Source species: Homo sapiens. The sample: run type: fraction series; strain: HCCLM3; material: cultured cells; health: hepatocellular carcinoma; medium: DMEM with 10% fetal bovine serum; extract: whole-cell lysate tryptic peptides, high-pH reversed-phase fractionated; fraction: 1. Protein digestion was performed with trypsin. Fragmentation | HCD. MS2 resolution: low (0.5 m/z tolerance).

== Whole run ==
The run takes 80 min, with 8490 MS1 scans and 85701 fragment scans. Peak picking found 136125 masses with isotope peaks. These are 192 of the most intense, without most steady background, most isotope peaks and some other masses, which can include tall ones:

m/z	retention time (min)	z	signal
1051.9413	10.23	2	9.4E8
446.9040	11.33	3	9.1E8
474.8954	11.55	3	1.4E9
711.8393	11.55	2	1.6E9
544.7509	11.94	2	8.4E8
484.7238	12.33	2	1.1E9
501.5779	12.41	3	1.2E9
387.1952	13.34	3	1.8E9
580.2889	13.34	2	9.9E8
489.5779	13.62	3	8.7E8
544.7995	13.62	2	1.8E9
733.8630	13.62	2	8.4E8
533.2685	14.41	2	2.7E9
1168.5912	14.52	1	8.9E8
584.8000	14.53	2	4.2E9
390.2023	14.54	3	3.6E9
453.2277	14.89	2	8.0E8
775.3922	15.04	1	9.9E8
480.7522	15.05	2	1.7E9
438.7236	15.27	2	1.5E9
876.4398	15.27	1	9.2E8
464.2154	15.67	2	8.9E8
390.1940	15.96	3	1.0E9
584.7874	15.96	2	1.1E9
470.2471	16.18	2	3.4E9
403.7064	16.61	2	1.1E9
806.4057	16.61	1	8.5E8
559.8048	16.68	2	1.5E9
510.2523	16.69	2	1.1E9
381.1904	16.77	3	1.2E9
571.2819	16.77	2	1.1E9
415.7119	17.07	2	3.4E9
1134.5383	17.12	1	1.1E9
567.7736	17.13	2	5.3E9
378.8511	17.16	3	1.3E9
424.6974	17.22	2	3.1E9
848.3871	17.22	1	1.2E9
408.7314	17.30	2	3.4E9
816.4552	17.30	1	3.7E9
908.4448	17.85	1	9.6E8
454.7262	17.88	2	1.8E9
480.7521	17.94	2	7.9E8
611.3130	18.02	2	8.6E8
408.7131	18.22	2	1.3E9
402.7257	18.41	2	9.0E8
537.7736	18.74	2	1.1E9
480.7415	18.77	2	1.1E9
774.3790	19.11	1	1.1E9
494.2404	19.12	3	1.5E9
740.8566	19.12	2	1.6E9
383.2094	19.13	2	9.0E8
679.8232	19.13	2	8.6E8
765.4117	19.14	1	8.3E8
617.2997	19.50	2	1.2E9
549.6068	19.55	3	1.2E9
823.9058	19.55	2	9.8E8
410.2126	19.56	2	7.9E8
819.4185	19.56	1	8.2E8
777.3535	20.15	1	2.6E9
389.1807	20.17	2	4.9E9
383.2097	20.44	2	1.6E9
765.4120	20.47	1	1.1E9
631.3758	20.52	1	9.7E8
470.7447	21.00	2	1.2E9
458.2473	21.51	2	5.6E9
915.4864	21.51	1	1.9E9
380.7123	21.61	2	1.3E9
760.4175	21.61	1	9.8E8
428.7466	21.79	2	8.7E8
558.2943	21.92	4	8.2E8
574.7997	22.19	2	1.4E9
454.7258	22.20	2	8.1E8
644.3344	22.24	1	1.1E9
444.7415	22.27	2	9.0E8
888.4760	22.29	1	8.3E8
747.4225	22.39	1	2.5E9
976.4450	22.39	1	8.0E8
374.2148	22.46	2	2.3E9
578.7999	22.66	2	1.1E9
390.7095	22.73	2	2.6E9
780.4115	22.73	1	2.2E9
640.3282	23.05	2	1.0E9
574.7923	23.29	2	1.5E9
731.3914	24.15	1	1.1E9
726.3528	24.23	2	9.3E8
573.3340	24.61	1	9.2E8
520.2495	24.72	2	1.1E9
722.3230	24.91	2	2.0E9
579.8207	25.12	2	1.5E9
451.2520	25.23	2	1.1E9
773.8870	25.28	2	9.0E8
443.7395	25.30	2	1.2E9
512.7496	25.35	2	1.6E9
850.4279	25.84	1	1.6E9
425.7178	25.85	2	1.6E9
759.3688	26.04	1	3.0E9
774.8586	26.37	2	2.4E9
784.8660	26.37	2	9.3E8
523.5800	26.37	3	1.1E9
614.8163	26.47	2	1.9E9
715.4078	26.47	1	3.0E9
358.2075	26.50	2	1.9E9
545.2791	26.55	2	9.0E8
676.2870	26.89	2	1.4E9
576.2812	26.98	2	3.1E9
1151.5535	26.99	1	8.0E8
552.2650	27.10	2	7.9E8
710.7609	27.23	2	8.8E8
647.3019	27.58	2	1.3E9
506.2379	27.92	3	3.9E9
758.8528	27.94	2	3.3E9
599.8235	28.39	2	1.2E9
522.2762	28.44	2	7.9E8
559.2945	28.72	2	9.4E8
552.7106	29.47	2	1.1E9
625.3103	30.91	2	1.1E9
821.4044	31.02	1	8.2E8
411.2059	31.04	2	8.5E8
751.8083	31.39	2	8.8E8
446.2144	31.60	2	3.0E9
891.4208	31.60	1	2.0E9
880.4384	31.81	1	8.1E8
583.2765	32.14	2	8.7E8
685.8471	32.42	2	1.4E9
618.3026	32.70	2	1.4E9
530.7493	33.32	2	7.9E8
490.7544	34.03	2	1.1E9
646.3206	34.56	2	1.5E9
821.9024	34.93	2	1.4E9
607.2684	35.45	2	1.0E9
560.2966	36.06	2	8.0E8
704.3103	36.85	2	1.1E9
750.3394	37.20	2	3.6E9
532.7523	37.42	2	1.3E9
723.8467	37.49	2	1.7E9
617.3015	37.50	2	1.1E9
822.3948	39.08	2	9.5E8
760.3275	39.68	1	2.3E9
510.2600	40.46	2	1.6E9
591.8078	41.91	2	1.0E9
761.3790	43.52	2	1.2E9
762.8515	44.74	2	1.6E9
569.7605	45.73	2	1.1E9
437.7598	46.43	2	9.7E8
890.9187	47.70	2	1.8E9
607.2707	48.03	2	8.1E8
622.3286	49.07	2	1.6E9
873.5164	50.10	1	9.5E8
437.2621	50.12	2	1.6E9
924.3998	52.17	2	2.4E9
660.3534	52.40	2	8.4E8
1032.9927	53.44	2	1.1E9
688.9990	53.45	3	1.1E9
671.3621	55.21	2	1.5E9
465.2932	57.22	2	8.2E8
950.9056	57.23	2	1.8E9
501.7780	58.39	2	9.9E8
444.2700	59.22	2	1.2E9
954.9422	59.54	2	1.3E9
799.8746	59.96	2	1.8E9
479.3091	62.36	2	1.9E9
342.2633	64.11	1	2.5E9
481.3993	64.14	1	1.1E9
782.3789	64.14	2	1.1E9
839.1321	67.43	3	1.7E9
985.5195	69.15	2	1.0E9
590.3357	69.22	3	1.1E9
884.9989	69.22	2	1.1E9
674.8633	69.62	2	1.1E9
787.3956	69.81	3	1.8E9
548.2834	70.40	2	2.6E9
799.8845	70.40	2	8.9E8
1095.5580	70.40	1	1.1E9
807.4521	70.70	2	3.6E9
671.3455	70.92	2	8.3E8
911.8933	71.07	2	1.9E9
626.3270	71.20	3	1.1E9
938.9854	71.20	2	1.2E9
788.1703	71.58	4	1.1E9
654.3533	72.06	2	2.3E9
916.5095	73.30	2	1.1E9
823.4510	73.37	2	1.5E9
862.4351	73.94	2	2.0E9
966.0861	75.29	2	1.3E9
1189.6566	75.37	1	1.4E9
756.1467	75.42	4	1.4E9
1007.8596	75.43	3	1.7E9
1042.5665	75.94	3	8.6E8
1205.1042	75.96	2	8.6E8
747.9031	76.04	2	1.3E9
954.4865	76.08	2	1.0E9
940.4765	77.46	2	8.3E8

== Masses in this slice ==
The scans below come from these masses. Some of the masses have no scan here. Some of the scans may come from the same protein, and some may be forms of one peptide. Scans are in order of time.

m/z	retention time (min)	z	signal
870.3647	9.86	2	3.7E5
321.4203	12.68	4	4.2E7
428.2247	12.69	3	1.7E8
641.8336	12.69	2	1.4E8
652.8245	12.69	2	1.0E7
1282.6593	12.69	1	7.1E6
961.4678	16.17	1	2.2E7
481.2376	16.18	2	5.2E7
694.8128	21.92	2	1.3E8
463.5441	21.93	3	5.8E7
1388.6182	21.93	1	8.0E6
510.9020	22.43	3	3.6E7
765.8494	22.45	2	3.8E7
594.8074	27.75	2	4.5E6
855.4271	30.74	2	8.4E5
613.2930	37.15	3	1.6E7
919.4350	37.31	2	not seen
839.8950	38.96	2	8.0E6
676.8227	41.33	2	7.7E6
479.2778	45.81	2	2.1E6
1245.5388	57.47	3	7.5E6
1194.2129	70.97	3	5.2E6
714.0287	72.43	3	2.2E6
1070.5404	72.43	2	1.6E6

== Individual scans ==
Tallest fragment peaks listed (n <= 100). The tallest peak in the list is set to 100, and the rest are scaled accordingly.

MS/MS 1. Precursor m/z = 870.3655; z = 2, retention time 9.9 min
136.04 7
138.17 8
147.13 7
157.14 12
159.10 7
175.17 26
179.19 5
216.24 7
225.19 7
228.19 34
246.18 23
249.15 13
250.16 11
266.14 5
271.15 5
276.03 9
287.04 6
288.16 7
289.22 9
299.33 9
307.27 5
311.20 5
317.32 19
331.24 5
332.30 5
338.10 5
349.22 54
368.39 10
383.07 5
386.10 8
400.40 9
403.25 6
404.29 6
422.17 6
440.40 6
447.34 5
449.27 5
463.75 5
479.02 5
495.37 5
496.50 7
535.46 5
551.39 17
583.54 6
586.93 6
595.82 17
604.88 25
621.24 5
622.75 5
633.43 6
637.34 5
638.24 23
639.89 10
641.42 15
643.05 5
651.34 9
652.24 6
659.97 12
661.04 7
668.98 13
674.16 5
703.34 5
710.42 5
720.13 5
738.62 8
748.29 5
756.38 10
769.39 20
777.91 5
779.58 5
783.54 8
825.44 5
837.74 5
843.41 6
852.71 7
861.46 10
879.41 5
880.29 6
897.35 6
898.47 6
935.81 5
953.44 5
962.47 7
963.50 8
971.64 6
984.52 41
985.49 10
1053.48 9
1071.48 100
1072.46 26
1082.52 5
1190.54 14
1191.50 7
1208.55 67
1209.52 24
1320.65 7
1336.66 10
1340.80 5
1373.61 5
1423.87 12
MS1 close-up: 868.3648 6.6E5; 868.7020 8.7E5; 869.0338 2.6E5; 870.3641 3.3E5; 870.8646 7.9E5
Explained peaks: 349.22 = y3, 551.39 = y5, 638.24 = y6, 769.39 = y7, 897.35 = y8, 449.27 = y8(2+), 984.52 = y9, 1071.48 = y10, 1208.55 = y11, 604.88 = y11(2+), 1336.66 = y12, 668.98 = y12(2+), 246.18 = b3, 317.32 = b4, 404.29 = b5, 756.38 = b8, 843.41 = b9, 331.24 = y3-H2O, 332.30 = y3-NH3, 447.34 = y4-NH3, 621.24 = y6-NH3, 879.41 = y8-H2O, 1053.48 = y10-H2O, 1190.54 = y11-H2O, 659.97 = y12-H2O(2+), 228.19 = b3-H2O, 299.33 = b4-H2O, 386.10 = b5-H2O, 651.34 = b7-H2O, 825.44 = b9-H2O, 953.44 = b10-H2O, 1373.61 = b14-H2O, 147.13 = a2, 289.22 = a4, 641.42 = a7, 157.14 = b2-H2O or y1-H2O, 175.17 = b2 or y1, 783.54 = y15(2+) or b16(2+), 861.46 = p-H2O(2+), 985.49 = y9 13C, 1072.46 = y10 13C, 1209.52 = y11 13C
Interpretation: SSAASQHSSQMSSDSSR
Estimated confidence: firm, 99%
From: Histone-lysine N-methyltransferase 2A (KMT2A, Q03164)

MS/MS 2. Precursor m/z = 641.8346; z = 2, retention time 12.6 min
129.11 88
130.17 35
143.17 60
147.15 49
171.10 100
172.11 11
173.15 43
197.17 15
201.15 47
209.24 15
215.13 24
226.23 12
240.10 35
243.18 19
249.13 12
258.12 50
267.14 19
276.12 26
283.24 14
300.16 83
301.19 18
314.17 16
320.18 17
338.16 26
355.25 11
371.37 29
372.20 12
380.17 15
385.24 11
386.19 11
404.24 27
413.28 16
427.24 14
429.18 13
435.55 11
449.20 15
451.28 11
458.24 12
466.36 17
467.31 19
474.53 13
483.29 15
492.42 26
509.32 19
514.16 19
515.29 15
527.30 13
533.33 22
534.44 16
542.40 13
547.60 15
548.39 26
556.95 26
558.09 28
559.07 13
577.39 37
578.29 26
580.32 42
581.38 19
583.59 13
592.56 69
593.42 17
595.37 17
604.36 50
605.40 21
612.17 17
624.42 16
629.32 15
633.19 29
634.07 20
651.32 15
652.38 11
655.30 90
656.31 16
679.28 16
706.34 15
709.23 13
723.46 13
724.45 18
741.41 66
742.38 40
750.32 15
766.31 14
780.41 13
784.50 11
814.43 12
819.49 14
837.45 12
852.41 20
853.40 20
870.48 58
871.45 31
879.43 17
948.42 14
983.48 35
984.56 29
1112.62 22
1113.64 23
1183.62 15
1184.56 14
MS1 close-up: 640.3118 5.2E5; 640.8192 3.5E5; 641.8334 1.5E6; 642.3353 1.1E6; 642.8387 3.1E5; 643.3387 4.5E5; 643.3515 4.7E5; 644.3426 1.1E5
Explained peaks: 147.15 = y1, 276.12 = y2, 404.24 = y3, 533.33 = y4, 604.36 = y5, 741.41 = y6, 371.37 = y6(2+), 870.48 = y7, 983.48 = y8, 492.42 = y8(2+), 1112.62 = y9, 556.95 = y9(2+), 1183.62 = y10, 592.56 = y10(2+), 171.10 = b2, 300.16 = b3, 413.28 = b4, 679.28 = b6, 750.32 = b7, 879.43 = b8, 129.11 = y1-H2O, 258.12 = y2-H2O, 852.41 = y7-H2O, 143.17 = a2, 385.24 = a4, 605.40 = y5 13C, 742.38 = y6 13C, 871.45 = y7 13C, 1184.56 = y10 13C
Interpretation: VAEIEHAEKEK
Estimated confidence: firm, 99%
From: T-complex protein 1 subunit beta (CCT2, P78371)

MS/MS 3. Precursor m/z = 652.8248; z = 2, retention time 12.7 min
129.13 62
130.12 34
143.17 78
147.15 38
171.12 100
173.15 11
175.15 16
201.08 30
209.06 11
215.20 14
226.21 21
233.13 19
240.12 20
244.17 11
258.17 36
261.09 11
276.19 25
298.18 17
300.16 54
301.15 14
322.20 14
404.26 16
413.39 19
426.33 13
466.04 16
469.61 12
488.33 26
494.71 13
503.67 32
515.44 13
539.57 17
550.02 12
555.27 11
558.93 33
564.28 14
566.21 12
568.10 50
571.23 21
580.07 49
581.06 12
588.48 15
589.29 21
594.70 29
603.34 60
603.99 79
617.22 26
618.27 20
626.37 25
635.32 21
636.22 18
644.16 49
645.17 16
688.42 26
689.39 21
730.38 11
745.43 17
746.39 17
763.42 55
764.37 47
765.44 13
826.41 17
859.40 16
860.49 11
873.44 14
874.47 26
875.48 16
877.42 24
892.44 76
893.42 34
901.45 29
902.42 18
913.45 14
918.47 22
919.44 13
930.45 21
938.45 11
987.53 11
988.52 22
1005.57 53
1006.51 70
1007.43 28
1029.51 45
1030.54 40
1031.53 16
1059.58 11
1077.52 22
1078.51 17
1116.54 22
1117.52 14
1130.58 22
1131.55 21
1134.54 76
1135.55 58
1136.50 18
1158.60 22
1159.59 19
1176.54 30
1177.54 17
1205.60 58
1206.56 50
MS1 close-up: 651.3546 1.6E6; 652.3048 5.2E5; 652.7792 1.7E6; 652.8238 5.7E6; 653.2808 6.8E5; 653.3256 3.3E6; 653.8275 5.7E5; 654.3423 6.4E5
Relative to scan 2, this peptide measures about 21.98 Da heavier. Shared peaks include that scan's b2, b3, b4, y1, y2 and y3. Moved by the same mass, divided by the ion's charge: scan 2's b8 to 901.45, y7 to 892.44, y8 to 1005.57, y9 to 1134.54, y9(2+) to 568.10.
Explained peaks: 147.15 = y1, 276.19 = y2, 404.26 = y3, 892.44 = y7, 1005.57 = y8, 1134.54 = y9, 568.10 = y9(2+), 1205.60 = y10, 603.34 = y10(2+), 171.12 = b2, 300.16 = b3, 413.39 = b4, 564.28 = b5, 901.45 = b8, 1029.51 = b9, 1158.60 = b10, 129.13 = y1-H2O, 987.53 = y8-H2O, 988.52 = y8-NH3, 1116.54 = y9-H2O, 143.17 = a2, 644.16 = p-H2O(2+), 893.42 = y7 13C, 902.42 = b8 13C, 1135.55 = y9 13C, 1159.59 = b10 13C, 1206.56 = y10 13C
Interpretation: VAEIEHAEKEK, carrying a sodium ion in place of a proton (+21.982 Da) at an undetermined site
Estimated confidence: good, 90%
From: T-complex protein 1 subunit beta (CCT2, P78371)

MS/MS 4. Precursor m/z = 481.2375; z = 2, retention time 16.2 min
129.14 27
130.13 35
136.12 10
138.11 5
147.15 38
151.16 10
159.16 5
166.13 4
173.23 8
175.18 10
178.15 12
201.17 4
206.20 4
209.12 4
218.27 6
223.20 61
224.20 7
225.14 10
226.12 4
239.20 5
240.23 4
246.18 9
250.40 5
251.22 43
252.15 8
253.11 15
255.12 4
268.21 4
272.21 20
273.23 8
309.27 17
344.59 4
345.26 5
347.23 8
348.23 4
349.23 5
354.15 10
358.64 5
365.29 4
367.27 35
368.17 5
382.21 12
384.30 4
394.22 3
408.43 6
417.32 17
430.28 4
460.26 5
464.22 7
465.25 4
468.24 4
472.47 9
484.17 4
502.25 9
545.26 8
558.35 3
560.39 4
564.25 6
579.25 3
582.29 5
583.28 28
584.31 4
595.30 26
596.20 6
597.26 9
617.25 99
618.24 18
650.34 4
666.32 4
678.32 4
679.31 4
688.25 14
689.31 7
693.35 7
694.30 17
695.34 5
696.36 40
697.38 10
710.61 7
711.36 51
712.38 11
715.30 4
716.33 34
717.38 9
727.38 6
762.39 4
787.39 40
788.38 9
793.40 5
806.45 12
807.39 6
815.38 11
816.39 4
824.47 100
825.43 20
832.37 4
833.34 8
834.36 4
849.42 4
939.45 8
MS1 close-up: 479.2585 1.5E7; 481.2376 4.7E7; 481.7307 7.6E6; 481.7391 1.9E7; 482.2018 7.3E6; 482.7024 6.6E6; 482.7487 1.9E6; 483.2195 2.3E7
Explained peaks: 147.15 = y1, 246.18 = y2, 345.26 = y3, 460.26 = y4, 597.26 = y5, 711.36 = y6, 824.47 = y7, 251.22 = b2, 365.29 = b3, 502.25 = b4, 617.25 = b5, 309.27 = b5(2+), 716.33 = b6, 815.38 = b7, 129.14 = y1-H2O, 130.13 = y1-NH3, 693.35 = y6-H2O, 694.30 = y6-NH3, 806.45 = y7-H2O, 347.23 = b3-H2O, 484.17 = b4-H2O, 223.20 = a2, 472.47 = p-H2O(2+), 618.24 = b5 13C, 695.34 = y6-NH3 13C, 712.38 = y6 13C, 717.38 = b6 13C, 816.39 = b7 13C, 825.43 = y7 13C
Interpretation: HLNDDVVK plus a sodium ion in place of a proton (+21.982 Da), site not determined
Estimated confidence: good, 90%
From: Caveolin-1 (CAV1, Q03135)

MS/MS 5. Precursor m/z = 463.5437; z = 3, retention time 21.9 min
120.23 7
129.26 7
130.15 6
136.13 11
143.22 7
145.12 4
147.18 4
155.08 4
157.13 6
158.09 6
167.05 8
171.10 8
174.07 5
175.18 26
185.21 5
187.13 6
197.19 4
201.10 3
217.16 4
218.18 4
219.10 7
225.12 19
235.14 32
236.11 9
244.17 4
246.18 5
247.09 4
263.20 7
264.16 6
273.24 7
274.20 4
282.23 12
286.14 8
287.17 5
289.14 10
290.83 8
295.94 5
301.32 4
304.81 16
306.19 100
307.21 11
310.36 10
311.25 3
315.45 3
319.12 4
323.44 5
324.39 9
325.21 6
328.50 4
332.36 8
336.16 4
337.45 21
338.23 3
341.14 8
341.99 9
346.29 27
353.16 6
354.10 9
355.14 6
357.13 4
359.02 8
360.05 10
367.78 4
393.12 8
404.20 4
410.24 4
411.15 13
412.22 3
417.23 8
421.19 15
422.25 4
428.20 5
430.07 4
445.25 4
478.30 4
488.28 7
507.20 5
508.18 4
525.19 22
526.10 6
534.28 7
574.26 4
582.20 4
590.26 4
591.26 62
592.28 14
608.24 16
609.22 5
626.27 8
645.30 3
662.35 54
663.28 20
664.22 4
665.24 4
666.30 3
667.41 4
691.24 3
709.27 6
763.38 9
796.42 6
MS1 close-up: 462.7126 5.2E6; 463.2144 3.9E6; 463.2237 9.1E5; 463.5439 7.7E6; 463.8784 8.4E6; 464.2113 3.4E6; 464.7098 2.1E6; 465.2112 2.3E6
Explained peaks: 175.18 = y1, 306.19 = y2, 421.19 = y3, 534.28 = y4, 591.26 = y5, 662.35 = y6, 763.38 = y7, 225.12 = b2, 354.10 = b3, 411.15 = b4, 525.19 = b5, 289.14 = y2-NH3, 336.16 = b3-H2O, 304.81 = b6-H2O(2+), 608.24 = b6-H2O or b12(2+), 626.27 = b6 or y12(2+), 412.22 = b4 13C, 422.25 = y3 13C, 526.10 = b5 13C, 592.28 = y5 13C, 663.28 = y6 13C
Interpretation: HSEGNTTAGLDMR
Estimated confidence: firm, 99%
From: T-complex protein 1 subunit beta (CCT2, P78371)

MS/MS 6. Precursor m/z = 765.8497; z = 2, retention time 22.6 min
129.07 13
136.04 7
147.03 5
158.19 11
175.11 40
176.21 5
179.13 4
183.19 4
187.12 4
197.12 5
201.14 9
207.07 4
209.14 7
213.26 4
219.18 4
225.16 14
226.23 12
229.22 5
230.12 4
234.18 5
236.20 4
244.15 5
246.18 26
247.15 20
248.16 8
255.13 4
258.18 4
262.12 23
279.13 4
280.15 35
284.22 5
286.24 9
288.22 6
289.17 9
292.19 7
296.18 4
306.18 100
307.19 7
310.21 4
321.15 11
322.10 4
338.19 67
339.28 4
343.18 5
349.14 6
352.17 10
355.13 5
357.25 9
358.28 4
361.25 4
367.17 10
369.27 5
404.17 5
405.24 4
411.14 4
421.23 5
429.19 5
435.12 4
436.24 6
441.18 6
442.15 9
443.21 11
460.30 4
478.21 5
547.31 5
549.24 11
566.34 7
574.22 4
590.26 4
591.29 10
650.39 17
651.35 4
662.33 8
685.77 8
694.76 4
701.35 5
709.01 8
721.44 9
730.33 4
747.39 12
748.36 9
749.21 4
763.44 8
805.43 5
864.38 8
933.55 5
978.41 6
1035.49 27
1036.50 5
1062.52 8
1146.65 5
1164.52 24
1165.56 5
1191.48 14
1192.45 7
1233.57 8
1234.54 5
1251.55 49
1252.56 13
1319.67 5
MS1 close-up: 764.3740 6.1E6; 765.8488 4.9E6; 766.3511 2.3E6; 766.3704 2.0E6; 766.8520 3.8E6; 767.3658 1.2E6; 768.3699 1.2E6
Relative to scan 5, the neutral mass is about 142.08 Da heavier. Recurring here: scan 5's y1, y2, y3, y5, y6 and y7. Moved by the same mass: that scan's b2 to 367.17 (b4 here).
Explained peaks: 175.11 = y1, 306.18 = y2, 421.23 = y3, 591.29 = y5, 662.33 = y6, 763.44 = y7, 864.38 = y8, 978.41 = y9, 1035.49 = y10, 1164.52 = y11, 1251.55 = y12, 730.33 = y14(2+), 280.15 = b3, 367.17 = b4, 158.19 = y1-NH3, 288.22 = y2-H2O, 289.17 = y2-NH3, 404.17 = y3-NH3, 1233.57 = y12-H2O, 685.77 = y13-H2O(2+), 721.44 = y14-H2O(2+), 262.12 = b3-H2O, 349.14 = b4-H2O, 478.21 = b5-H2O, 1036.50 = y10 13C, 1165.56 = y11 13C, 1252.56 = y12 13C
Interpretation: AAHSEGNTTAGLDMR
Estimated confidence: firm, 99%
From: T-complex protein 1 subunit beta (CCT2, P78371)

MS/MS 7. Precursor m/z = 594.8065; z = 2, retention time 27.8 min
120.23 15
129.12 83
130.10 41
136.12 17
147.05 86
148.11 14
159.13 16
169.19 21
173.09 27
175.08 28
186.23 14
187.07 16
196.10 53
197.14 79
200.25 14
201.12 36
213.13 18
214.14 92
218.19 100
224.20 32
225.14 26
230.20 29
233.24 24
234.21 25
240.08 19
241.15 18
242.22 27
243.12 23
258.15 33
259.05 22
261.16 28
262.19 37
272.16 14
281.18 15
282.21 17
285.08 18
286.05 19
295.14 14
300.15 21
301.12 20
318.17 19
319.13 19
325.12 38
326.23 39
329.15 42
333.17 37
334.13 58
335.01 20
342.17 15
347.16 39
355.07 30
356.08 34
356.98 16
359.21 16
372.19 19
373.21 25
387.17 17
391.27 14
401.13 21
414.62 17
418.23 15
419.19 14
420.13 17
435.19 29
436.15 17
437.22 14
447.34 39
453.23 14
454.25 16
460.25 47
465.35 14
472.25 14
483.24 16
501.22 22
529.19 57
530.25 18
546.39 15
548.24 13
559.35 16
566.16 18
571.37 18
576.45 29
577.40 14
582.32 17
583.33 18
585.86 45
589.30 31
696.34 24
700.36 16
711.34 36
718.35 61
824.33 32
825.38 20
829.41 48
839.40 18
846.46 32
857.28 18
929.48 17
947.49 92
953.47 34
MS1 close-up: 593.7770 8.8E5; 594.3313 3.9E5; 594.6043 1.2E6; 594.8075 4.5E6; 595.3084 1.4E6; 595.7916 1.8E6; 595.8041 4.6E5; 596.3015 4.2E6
Explained peaks: 147.05 = y1, 218.19 = y2, 347.16 = y3, 460.25 = y4, 589.30 = y5, 295.14 = y5(2+), 718.35 = y6, 846.46 = y7, 947.49 = y8, 242.22 = b2, 129.12 = y1-H2O, 700.36 = y6-H2O, 929.48 = y8-H2O, 224.20 = b2-H2O, 325.12 = b3-H2O, 453.23 = b4-H2O, 454.25 = b4-NH3, 711.34 = b6-H2O, 953.47 = b8-H2O, 214.14 = a2, 585.86 = p-H2O(2+)
Interpretation: QLTQEELEAK
Estimated confidence: firm, 99%
From: Splicing factor, suppressor of white-apricot homolog (SFSWAP, Q12872)

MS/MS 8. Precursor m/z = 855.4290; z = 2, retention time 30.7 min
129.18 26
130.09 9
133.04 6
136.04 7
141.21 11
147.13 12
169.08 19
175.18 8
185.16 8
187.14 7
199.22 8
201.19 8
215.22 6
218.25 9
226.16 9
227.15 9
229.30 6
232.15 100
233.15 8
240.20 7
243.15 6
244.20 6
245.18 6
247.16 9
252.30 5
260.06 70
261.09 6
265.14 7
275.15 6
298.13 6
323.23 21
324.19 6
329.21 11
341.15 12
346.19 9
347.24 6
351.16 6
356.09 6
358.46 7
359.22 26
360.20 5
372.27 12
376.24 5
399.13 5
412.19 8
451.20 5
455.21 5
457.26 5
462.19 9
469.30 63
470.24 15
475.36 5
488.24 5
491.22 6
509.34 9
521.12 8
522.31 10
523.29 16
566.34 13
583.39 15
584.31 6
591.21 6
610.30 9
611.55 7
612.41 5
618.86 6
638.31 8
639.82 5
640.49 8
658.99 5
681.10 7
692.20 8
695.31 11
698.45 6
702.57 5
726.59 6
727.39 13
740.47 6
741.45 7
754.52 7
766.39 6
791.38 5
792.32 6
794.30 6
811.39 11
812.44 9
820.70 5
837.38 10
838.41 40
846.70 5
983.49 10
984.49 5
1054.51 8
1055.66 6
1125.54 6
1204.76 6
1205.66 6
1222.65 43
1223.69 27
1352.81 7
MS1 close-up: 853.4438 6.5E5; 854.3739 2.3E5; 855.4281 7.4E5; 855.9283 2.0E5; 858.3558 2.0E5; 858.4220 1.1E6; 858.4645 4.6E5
Explained peaks: 147.13 = y1, 275.15 = y2, 372.27 = y3, 469.30 = y4, 583.39 = y5, 698.45 = y6, 811.39 = y7, 983.49 = y9, 1054.51 = y10, 1125.54 = y11, 1222.65 = y12, 260.06 = b2, 359.22 = b3, 488.24 = b4, 727.39 = b7, 129.18 = y1-H2O, 566.34 = y5-NH3, 1205.66 = y12-NH3, 341.15 = b3-H2O, 638.31 = b6-H2O, 766.39 = b8-H2O, 133.04 = a1, 232.15 = a2, 360.20 = b3 13C, 584.31 = y5 13C, 1055.66 = y10 13C, 1223.69 = y12 13C
Interpretation: C[Carbamidomethyl]VVEPAAGDLDNPPKK
Estimated confidence: firm, 99%
From: Inositol 1,4,5-trisphosphate-gated calcium channel ITPR3 (ITPR3, Q14573)

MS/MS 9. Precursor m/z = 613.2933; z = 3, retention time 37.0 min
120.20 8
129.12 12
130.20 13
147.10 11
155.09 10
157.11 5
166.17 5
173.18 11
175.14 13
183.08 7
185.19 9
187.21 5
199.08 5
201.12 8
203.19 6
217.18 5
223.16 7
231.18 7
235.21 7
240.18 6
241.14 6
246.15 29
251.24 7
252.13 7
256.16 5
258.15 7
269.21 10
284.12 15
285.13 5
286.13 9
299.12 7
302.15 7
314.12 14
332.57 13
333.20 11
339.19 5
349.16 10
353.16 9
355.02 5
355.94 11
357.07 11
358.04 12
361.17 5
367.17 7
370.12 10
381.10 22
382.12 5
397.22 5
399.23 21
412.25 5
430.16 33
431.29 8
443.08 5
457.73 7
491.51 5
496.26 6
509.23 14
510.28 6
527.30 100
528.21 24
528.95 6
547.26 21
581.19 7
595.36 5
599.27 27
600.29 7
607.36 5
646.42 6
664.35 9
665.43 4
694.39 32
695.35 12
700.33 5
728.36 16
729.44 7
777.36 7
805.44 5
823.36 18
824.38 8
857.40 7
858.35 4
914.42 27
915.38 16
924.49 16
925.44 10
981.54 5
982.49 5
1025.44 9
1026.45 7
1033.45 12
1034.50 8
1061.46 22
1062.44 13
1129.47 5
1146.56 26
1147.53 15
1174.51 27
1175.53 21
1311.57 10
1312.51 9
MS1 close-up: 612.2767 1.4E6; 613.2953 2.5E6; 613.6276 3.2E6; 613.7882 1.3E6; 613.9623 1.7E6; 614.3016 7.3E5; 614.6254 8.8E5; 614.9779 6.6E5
Explained peaks: 147.10 = y1, 333.20 = y3, 430.16 = y4, 527.30 = y5, 664.35 = y6, 924.49 = y8, 981.54 = y9, 491.51 = y9(2+), 286.13 = b2, 599.27 = b5, 857.40 = b7, 914.42 = b8, 457.73 = b8(2+), 1061.46 = b9, 1174.51 = b10, 1311.57 = b11, 129.12 = y1-H2O, 412.25 = y4-H2O, 509.23 = y5-H2O, 646.42 = y6-H2O, 269.21 = b2-NH3, 581.19 = b5-H2O, 700.33 = a6, 728.36 = b6 or y13(2+), 120.20 = imm F, 431.29 = y4 13C, 528.21 = y5 13C, 600.29 = b5 13C, 665.43 = y6 13C, 858.35 = b7 13C, 915.38 = b8 13C, 925.44 = y8 13C, 1062.44 = b9 13C, 1175.53 = b10 13C, 1312.51 = b11 13C
Interpretation: ERPTDEEGFLHPPGEK
Estimated confidence: good, 95%
From: Inositol 1,4,5-trisphosphate-gated calcium channel ITPR3 (ITPR3, Q14573)

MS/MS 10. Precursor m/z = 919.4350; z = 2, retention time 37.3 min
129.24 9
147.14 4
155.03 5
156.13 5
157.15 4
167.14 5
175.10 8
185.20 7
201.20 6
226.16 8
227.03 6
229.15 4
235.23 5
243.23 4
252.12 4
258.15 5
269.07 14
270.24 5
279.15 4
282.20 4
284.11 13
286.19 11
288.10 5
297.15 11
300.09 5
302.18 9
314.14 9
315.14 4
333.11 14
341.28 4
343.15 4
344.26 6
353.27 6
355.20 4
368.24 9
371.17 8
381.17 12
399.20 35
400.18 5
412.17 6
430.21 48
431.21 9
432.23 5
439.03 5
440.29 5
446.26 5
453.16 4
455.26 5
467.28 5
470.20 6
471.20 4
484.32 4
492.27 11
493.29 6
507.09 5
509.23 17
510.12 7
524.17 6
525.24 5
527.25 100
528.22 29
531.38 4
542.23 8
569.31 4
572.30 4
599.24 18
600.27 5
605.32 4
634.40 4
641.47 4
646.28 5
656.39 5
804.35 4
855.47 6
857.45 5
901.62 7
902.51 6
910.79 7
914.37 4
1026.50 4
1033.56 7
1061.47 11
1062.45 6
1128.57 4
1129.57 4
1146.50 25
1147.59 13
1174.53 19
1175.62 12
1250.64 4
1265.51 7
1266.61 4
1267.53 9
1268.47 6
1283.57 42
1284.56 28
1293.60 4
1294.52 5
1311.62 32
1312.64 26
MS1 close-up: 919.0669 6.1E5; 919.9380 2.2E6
Same neutral mass as scan 9, in a different charge state and at about the same time. The peaks in common include scan 9's b8, b9, b10, b11, y1, y3, y4 and y5.
Explained peaks: 147.14 = y1, 333.11 = y3, 430.21 = y4, 527.25 = y5, 286.19 = b2, 484.32 = b4, 599.24 = b5, 857.45 = b7, 914.37 = b8, 1061.47 = b9, 1174.53 = b10, 1311.62 = b11, 412.17 = y4-H2O, 509.23 = y5-H2O, 646.28 = y6-H2O, 269.07 = b2-NH3, 467.28 = b4-NH3, 1293.60 = b11-H2O, 1294.52 = b11-NH3, 355.20 = a3, 1146.50 = a10, 1283.57 = a11, 431.21 = y4 13C, 510.12 = y5-H2O 13C, 528.22 = y5 13C, 600.27 = b5 13C, 1062.45 = b9 13C, 1175.62 = b10 13C, 1312.64 = b11 13C
Interpretation: ERPTDEEGFLHPPGEK
Estimated confidence: firm, 99%
From: Inositol 1,4,5-trisphosphate-gated calcium channel ITPR3 (ITPR3, Q14573)

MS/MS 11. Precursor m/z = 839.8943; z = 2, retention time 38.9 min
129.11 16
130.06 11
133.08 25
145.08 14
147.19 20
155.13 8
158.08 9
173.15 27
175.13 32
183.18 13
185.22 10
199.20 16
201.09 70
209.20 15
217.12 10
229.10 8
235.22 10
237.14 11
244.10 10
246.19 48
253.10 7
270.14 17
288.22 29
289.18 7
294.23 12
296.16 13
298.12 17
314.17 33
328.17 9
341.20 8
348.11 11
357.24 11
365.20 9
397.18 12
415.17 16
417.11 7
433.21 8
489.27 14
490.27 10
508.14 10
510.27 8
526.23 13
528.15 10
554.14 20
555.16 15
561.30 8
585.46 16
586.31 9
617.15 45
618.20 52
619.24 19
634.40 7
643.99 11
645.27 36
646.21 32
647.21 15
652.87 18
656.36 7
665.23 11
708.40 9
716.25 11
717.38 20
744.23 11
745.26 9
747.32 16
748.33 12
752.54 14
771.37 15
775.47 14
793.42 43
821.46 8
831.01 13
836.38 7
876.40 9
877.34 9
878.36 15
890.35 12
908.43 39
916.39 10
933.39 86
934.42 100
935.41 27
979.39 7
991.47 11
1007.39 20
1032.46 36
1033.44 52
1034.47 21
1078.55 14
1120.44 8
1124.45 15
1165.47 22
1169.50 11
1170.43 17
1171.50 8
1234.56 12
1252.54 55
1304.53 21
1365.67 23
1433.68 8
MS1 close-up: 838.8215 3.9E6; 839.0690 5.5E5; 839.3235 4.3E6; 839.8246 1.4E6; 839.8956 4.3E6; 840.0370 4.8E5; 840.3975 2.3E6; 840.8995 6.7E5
Explained peaks: 147.19 = y1, 246.19 = y2, 490.27 = y4, 634.40 = y6, 1007.39 = y9, 1078.55 = y10, 1165.47 = y11, 1252.54 = y12, 1365.67 = y13, 775.47 = y15(2+), 201.09 = b2, 314.17 = b3, 1304.53 = b13, 1433.68 = b14, 129.11 = y1-H2O, 229.10 = y2-NH3, 357.24 = y3-H2O, 1234.56 = y12-H2O, 296.16 = b3-H2O, 173.15 = a2, 771.37 = y7 or b8, 890.35 = y8-H2O or b9-H2O, 908.43 = y8 or b9, 831.01 = p-H2O(2+)
Interpretation: EALLSSAVDHGSDEVK plus a sodium ion in place of a proton (+21.982 Da), site not determined
Estimated confidence: good, 90%
From: T-complex protein 1 subunit beta (CCT2, P78371)

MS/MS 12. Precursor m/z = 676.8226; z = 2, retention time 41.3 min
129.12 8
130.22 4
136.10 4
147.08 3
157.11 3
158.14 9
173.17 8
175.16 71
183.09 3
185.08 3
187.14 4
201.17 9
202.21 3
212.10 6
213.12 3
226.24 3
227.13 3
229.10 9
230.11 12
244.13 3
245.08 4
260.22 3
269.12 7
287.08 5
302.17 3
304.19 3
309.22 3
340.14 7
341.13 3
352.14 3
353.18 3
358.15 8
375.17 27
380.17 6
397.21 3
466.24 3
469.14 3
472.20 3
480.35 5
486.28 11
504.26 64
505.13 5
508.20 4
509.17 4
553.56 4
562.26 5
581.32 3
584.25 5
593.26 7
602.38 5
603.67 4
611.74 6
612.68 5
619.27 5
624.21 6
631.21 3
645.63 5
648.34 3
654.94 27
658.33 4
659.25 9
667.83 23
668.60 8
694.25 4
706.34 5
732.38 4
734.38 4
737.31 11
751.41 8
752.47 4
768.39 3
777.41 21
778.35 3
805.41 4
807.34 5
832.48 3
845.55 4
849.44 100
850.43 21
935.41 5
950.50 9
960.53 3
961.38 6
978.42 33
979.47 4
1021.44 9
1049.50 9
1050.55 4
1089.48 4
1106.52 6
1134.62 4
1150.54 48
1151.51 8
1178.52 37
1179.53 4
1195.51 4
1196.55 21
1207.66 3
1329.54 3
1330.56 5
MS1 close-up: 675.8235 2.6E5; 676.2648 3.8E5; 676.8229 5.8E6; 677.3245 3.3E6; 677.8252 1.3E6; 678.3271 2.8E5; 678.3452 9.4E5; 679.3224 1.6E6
Explained peaks: no assignments
Interpretation: no peptide assigned

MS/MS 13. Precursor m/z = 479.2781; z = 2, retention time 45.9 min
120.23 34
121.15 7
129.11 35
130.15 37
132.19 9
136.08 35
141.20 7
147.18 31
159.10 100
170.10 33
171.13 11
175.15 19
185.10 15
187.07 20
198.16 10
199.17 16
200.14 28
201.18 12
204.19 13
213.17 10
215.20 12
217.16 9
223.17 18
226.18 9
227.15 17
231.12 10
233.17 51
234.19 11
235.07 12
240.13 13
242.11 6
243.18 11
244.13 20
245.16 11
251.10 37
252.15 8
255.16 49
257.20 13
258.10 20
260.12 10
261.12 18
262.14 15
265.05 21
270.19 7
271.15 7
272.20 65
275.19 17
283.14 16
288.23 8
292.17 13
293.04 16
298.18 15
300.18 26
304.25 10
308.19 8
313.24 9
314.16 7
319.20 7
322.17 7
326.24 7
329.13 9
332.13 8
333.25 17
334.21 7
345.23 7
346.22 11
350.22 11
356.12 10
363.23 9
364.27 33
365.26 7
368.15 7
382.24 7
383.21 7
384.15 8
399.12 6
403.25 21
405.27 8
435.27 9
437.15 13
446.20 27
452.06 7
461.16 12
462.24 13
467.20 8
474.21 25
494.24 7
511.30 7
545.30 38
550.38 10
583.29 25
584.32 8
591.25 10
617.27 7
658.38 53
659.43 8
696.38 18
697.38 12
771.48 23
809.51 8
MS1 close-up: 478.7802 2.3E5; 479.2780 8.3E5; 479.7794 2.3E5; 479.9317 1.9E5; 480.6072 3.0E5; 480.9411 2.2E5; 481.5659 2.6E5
Explained peaks: 147.18 = y1, 275.19 = y2, 346.22 = y3, 403.25 = y4, 474.21 = y5, 545.30 = y6, 658.38 = y7, 771.48 = y8, 300.18 = b2, 129.11 = y1-H2O, 257.20 = y2-H2O, 272.20 = a2, 659.43 = y7 13C
Interpretation: WLLAAGAQK
Estimated confidence: firm, 99%
From: Tripeptidyl-peptidase 1 (TPP1, O14773)

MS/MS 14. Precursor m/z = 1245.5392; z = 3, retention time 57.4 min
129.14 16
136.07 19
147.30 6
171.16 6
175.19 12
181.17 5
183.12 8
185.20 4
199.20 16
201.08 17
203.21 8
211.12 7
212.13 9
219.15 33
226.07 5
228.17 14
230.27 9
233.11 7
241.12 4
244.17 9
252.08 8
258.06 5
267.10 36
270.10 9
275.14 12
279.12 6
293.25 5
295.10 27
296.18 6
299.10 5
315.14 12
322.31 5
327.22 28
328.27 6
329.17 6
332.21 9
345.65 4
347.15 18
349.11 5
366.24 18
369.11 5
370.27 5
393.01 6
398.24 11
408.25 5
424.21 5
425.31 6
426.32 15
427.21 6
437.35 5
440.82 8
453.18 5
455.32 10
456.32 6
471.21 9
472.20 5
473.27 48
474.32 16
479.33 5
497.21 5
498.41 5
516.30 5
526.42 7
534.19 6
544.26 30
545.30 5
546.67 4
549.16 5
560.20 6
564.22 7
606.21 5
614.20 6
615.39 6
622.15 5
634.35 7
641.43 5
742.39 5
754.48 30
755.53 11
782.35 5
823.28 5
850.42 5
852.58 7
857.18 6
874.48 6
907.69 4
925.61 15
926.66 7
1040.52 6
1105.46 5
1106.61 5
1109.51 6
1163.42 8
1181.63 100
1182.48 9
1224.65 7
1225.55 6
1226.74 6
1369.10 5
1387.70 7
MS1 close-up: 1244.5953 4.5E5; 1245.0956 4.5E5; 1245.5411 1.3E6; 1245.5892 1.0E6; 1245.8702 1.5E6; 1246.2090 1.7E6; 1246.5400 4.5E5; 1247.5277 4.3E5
Explained peaks: no assignments
Interpretation: not identified

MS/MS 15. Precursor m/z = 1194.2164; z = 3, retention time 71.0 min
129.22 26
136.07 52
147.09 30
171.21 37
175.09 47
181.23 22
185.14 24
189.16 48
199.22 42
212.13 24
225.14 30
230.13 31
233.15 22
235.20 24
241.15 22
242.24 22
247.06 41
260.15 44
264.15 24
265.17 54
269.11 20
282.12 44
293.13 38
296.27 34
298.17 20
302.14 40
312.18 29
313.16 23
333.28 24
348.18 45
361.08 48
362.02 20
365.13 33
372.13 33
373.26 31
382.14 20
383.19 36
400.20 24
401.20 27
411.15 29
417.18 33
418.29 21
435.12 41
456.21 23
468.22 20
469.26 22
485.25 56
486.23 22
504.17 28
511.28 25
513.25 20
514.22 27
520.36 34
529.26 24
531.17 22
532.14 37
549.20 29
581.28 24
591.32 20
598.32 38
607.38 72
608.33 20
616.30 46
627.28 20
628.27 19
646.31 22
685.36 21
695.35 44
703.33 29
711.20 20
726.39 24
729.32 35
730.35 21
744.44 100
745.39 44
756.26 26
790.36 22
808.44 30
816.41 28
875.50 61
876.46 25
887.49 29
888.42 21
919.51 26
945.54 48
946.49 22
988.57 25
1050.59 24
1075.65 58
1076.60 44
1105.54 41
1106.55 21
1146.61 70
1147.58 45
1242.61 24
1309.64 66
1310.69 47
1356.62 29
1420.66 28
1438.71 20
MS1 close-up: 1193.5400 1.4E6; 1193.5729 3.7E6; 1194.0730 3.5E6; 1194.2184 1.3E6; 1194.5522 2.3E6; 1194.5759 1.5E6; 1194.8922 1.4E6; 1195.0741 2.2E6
Explained peaks: 175.09 = y1, 312.18 = y2, 411.15 = y3, 581.28 = y5, 695.35 = y6, 348.18 = y6(2+), 808.44 = y7, 945.54 = y8, 1105.54 = y9, 1242.61 = y10, 1356.62 = y11, 293.13 = b2, 456.21 = b3, 790.36 = y7-H2O, 1438.71 = y12-NH3, 265.17 = a2, 136.07 = imm Y, 946.49 = y8 13C, 1106.55 = y9 13C
Interpretation: EYYSEADASHC[Carbamidomethyl]IQQILESVNHC[Carbamidomethyl]HLNGIVHR selected as M+1
Estimated confidence: good, 85%
Next best: other (speculative, 15%)
From: Calcium/calmodulin-dependent protein kinase type II subunit delta (CAMK2D, Q13557)

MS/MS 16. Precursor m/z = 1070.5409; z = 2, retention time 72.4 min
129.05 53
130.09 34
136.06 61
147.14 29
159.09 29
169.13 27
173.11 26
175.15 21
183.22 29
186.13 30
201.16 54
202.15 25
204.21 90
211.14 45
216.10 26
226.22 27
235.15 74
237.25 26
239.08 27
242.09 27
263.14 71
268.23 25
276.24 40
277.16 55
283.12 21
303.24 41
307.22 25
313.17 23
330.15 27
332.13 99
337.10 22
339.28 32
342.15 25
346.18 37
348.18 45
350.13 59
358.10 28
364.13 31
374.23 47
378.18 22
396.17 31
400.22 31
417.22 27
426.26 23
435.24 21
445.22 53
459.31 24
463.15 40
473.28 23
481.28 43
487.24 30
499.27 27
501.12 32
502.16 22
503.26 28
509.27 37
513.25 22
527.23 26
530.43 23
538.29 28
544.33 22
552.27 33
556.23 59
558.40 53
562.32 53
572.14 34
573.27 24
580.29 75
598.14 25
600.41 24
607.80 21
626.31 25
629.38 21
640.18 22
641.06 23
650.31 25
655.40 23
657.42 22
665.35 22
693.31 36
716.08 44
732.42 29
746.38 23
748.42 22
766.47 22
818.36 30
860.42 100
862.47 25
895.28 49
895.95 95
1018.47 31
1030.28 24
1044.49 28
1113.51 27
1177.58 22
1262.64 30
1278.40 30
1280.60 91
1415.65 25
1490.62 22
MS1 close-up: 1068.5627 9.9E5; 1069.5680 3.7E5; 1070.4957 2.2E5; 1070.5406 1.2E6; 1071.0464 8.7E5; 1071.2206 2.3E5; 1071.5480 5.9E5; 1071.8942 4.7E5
Explained peaks: 147.14 = y1, 204.21 = y2, 303.24 = y3, 374.23 = y4, 503.26 = y5, 650.31 = y6, 860.42 = y8, 1177.58 = y11, 1415.65 = y13, 895.95 = y16(2+), 263.14 = b2, 350.13 = b3, 463.15 = b4, 626.31 = b5, 862.47 = b7, 1280.60 = b11, 1490.62 = b13, 129.05 = y1-H2O, 186.13 = y2-H2O, 746.38 = y7-NH3, 332.13 = b3-H2O, 445.22 = b4-H2O, 1044.49 = b9-H2O, 1262.64 = b11-H2O, 235.15 = a2, 435.24 = a4, 136.06 = imm Y
Interpretation: VYSIYVHTVCDPLFEAVGK
Estimated confidence: firm, 99%
From: Caveolin-1 (CAV1, Q03135)

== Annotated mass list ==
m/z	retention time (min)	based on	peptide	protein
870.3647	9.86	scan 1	SSAASQHSSQMSSDSSR	KMT2A
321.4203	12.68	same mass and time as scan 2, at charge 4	VAEIEHAEKEK	CCT2
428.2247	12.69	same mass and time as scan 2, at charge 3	VAEIEHAEKEK	CCT2
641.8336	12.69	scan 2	VAEIEHAEKEK	CCT2
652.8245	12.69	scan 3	VAEIEHAEKEK + a sodium ion in place of a proton (+21.982 Da) (site open)	CCT2
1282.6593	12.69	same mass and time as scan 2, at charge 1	VAEIEHAEKEK	CCT2
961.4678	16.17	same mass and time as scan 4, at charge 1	HLNDDVVK with a sodium ion in place of a proton (+21.982 Da); the site is not settled	CAV1
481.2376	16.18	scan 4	HLNDDVVK, carrying a sodium ion in place of a proton (+21.982 Da) at an undetermined site	CAV1
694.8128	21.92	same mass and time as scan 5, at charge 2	HSEGNTTAGLDMR	CCT2
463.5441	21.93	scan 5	HSEGNTTAGLDMR	CCT2
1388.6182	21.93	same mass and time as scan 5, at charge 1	HSEGNTTAGLDMR	CCT2
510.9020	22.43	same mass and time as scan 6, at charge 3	AAHSEGNTTAGLDMR	CCT2
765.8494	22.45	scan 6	AAHSEGNTTAGLDMR	CCT2
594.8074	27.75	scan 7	QLTQEELEAK	SFSWAP
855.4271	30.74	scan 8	C[Carbamidomethyl]VVEPAAGDLDNPPKK	ITPR3
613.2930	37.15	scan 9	ERPTDEEGFLHPPGEK	ITPR3
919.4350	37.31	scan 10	ERPTDEEGFLHPPGEK	ITPR3
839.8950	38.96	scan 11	EALLSSAVDHGSDEVK and a sodium ion in place of a proton (+21.982 Da), position not fixed by the fragments	CCT2
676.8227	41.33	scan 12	unknown	-
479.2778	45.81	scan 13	WLLAAGAQK	TPP1
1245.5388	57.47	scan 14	unknown	-
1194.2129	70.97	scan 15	EYYSEADASHC[Carbamidomethyl]IQQILESVNHC[Carbamidomethyl]HLNGIVHR selected as M+1	CAMK2D
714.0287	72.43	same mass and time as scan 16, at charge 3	VYSIYVHTVCDPLFEAVGK	CAV1
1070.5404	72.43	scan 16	VYSIYVHTVCDPLFEAVGK	CAV1

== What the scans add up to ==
- Scans 2, 3, 5, 6 and 11: 4 peptides of T-complex protein 1 subunit beta (CCT2, P78371). These scans cover residues 139-154, 264-274 and 467-481 of its 535 residues.
- Scans 4 and 16: 2 peptides of Caveolin-1 (CAV1, Q03135). These scans cover residues 58-65 and 147-165 of its 178 residues.
- Scans 8, 9 and 10: 2 peptides of Inositol 1,4,5-trisphosphate-gated calcium channel ITPR3 (ITPR3, Q14573). These scans cover residues 36-51 and 1149-1164 of its 2671 residues.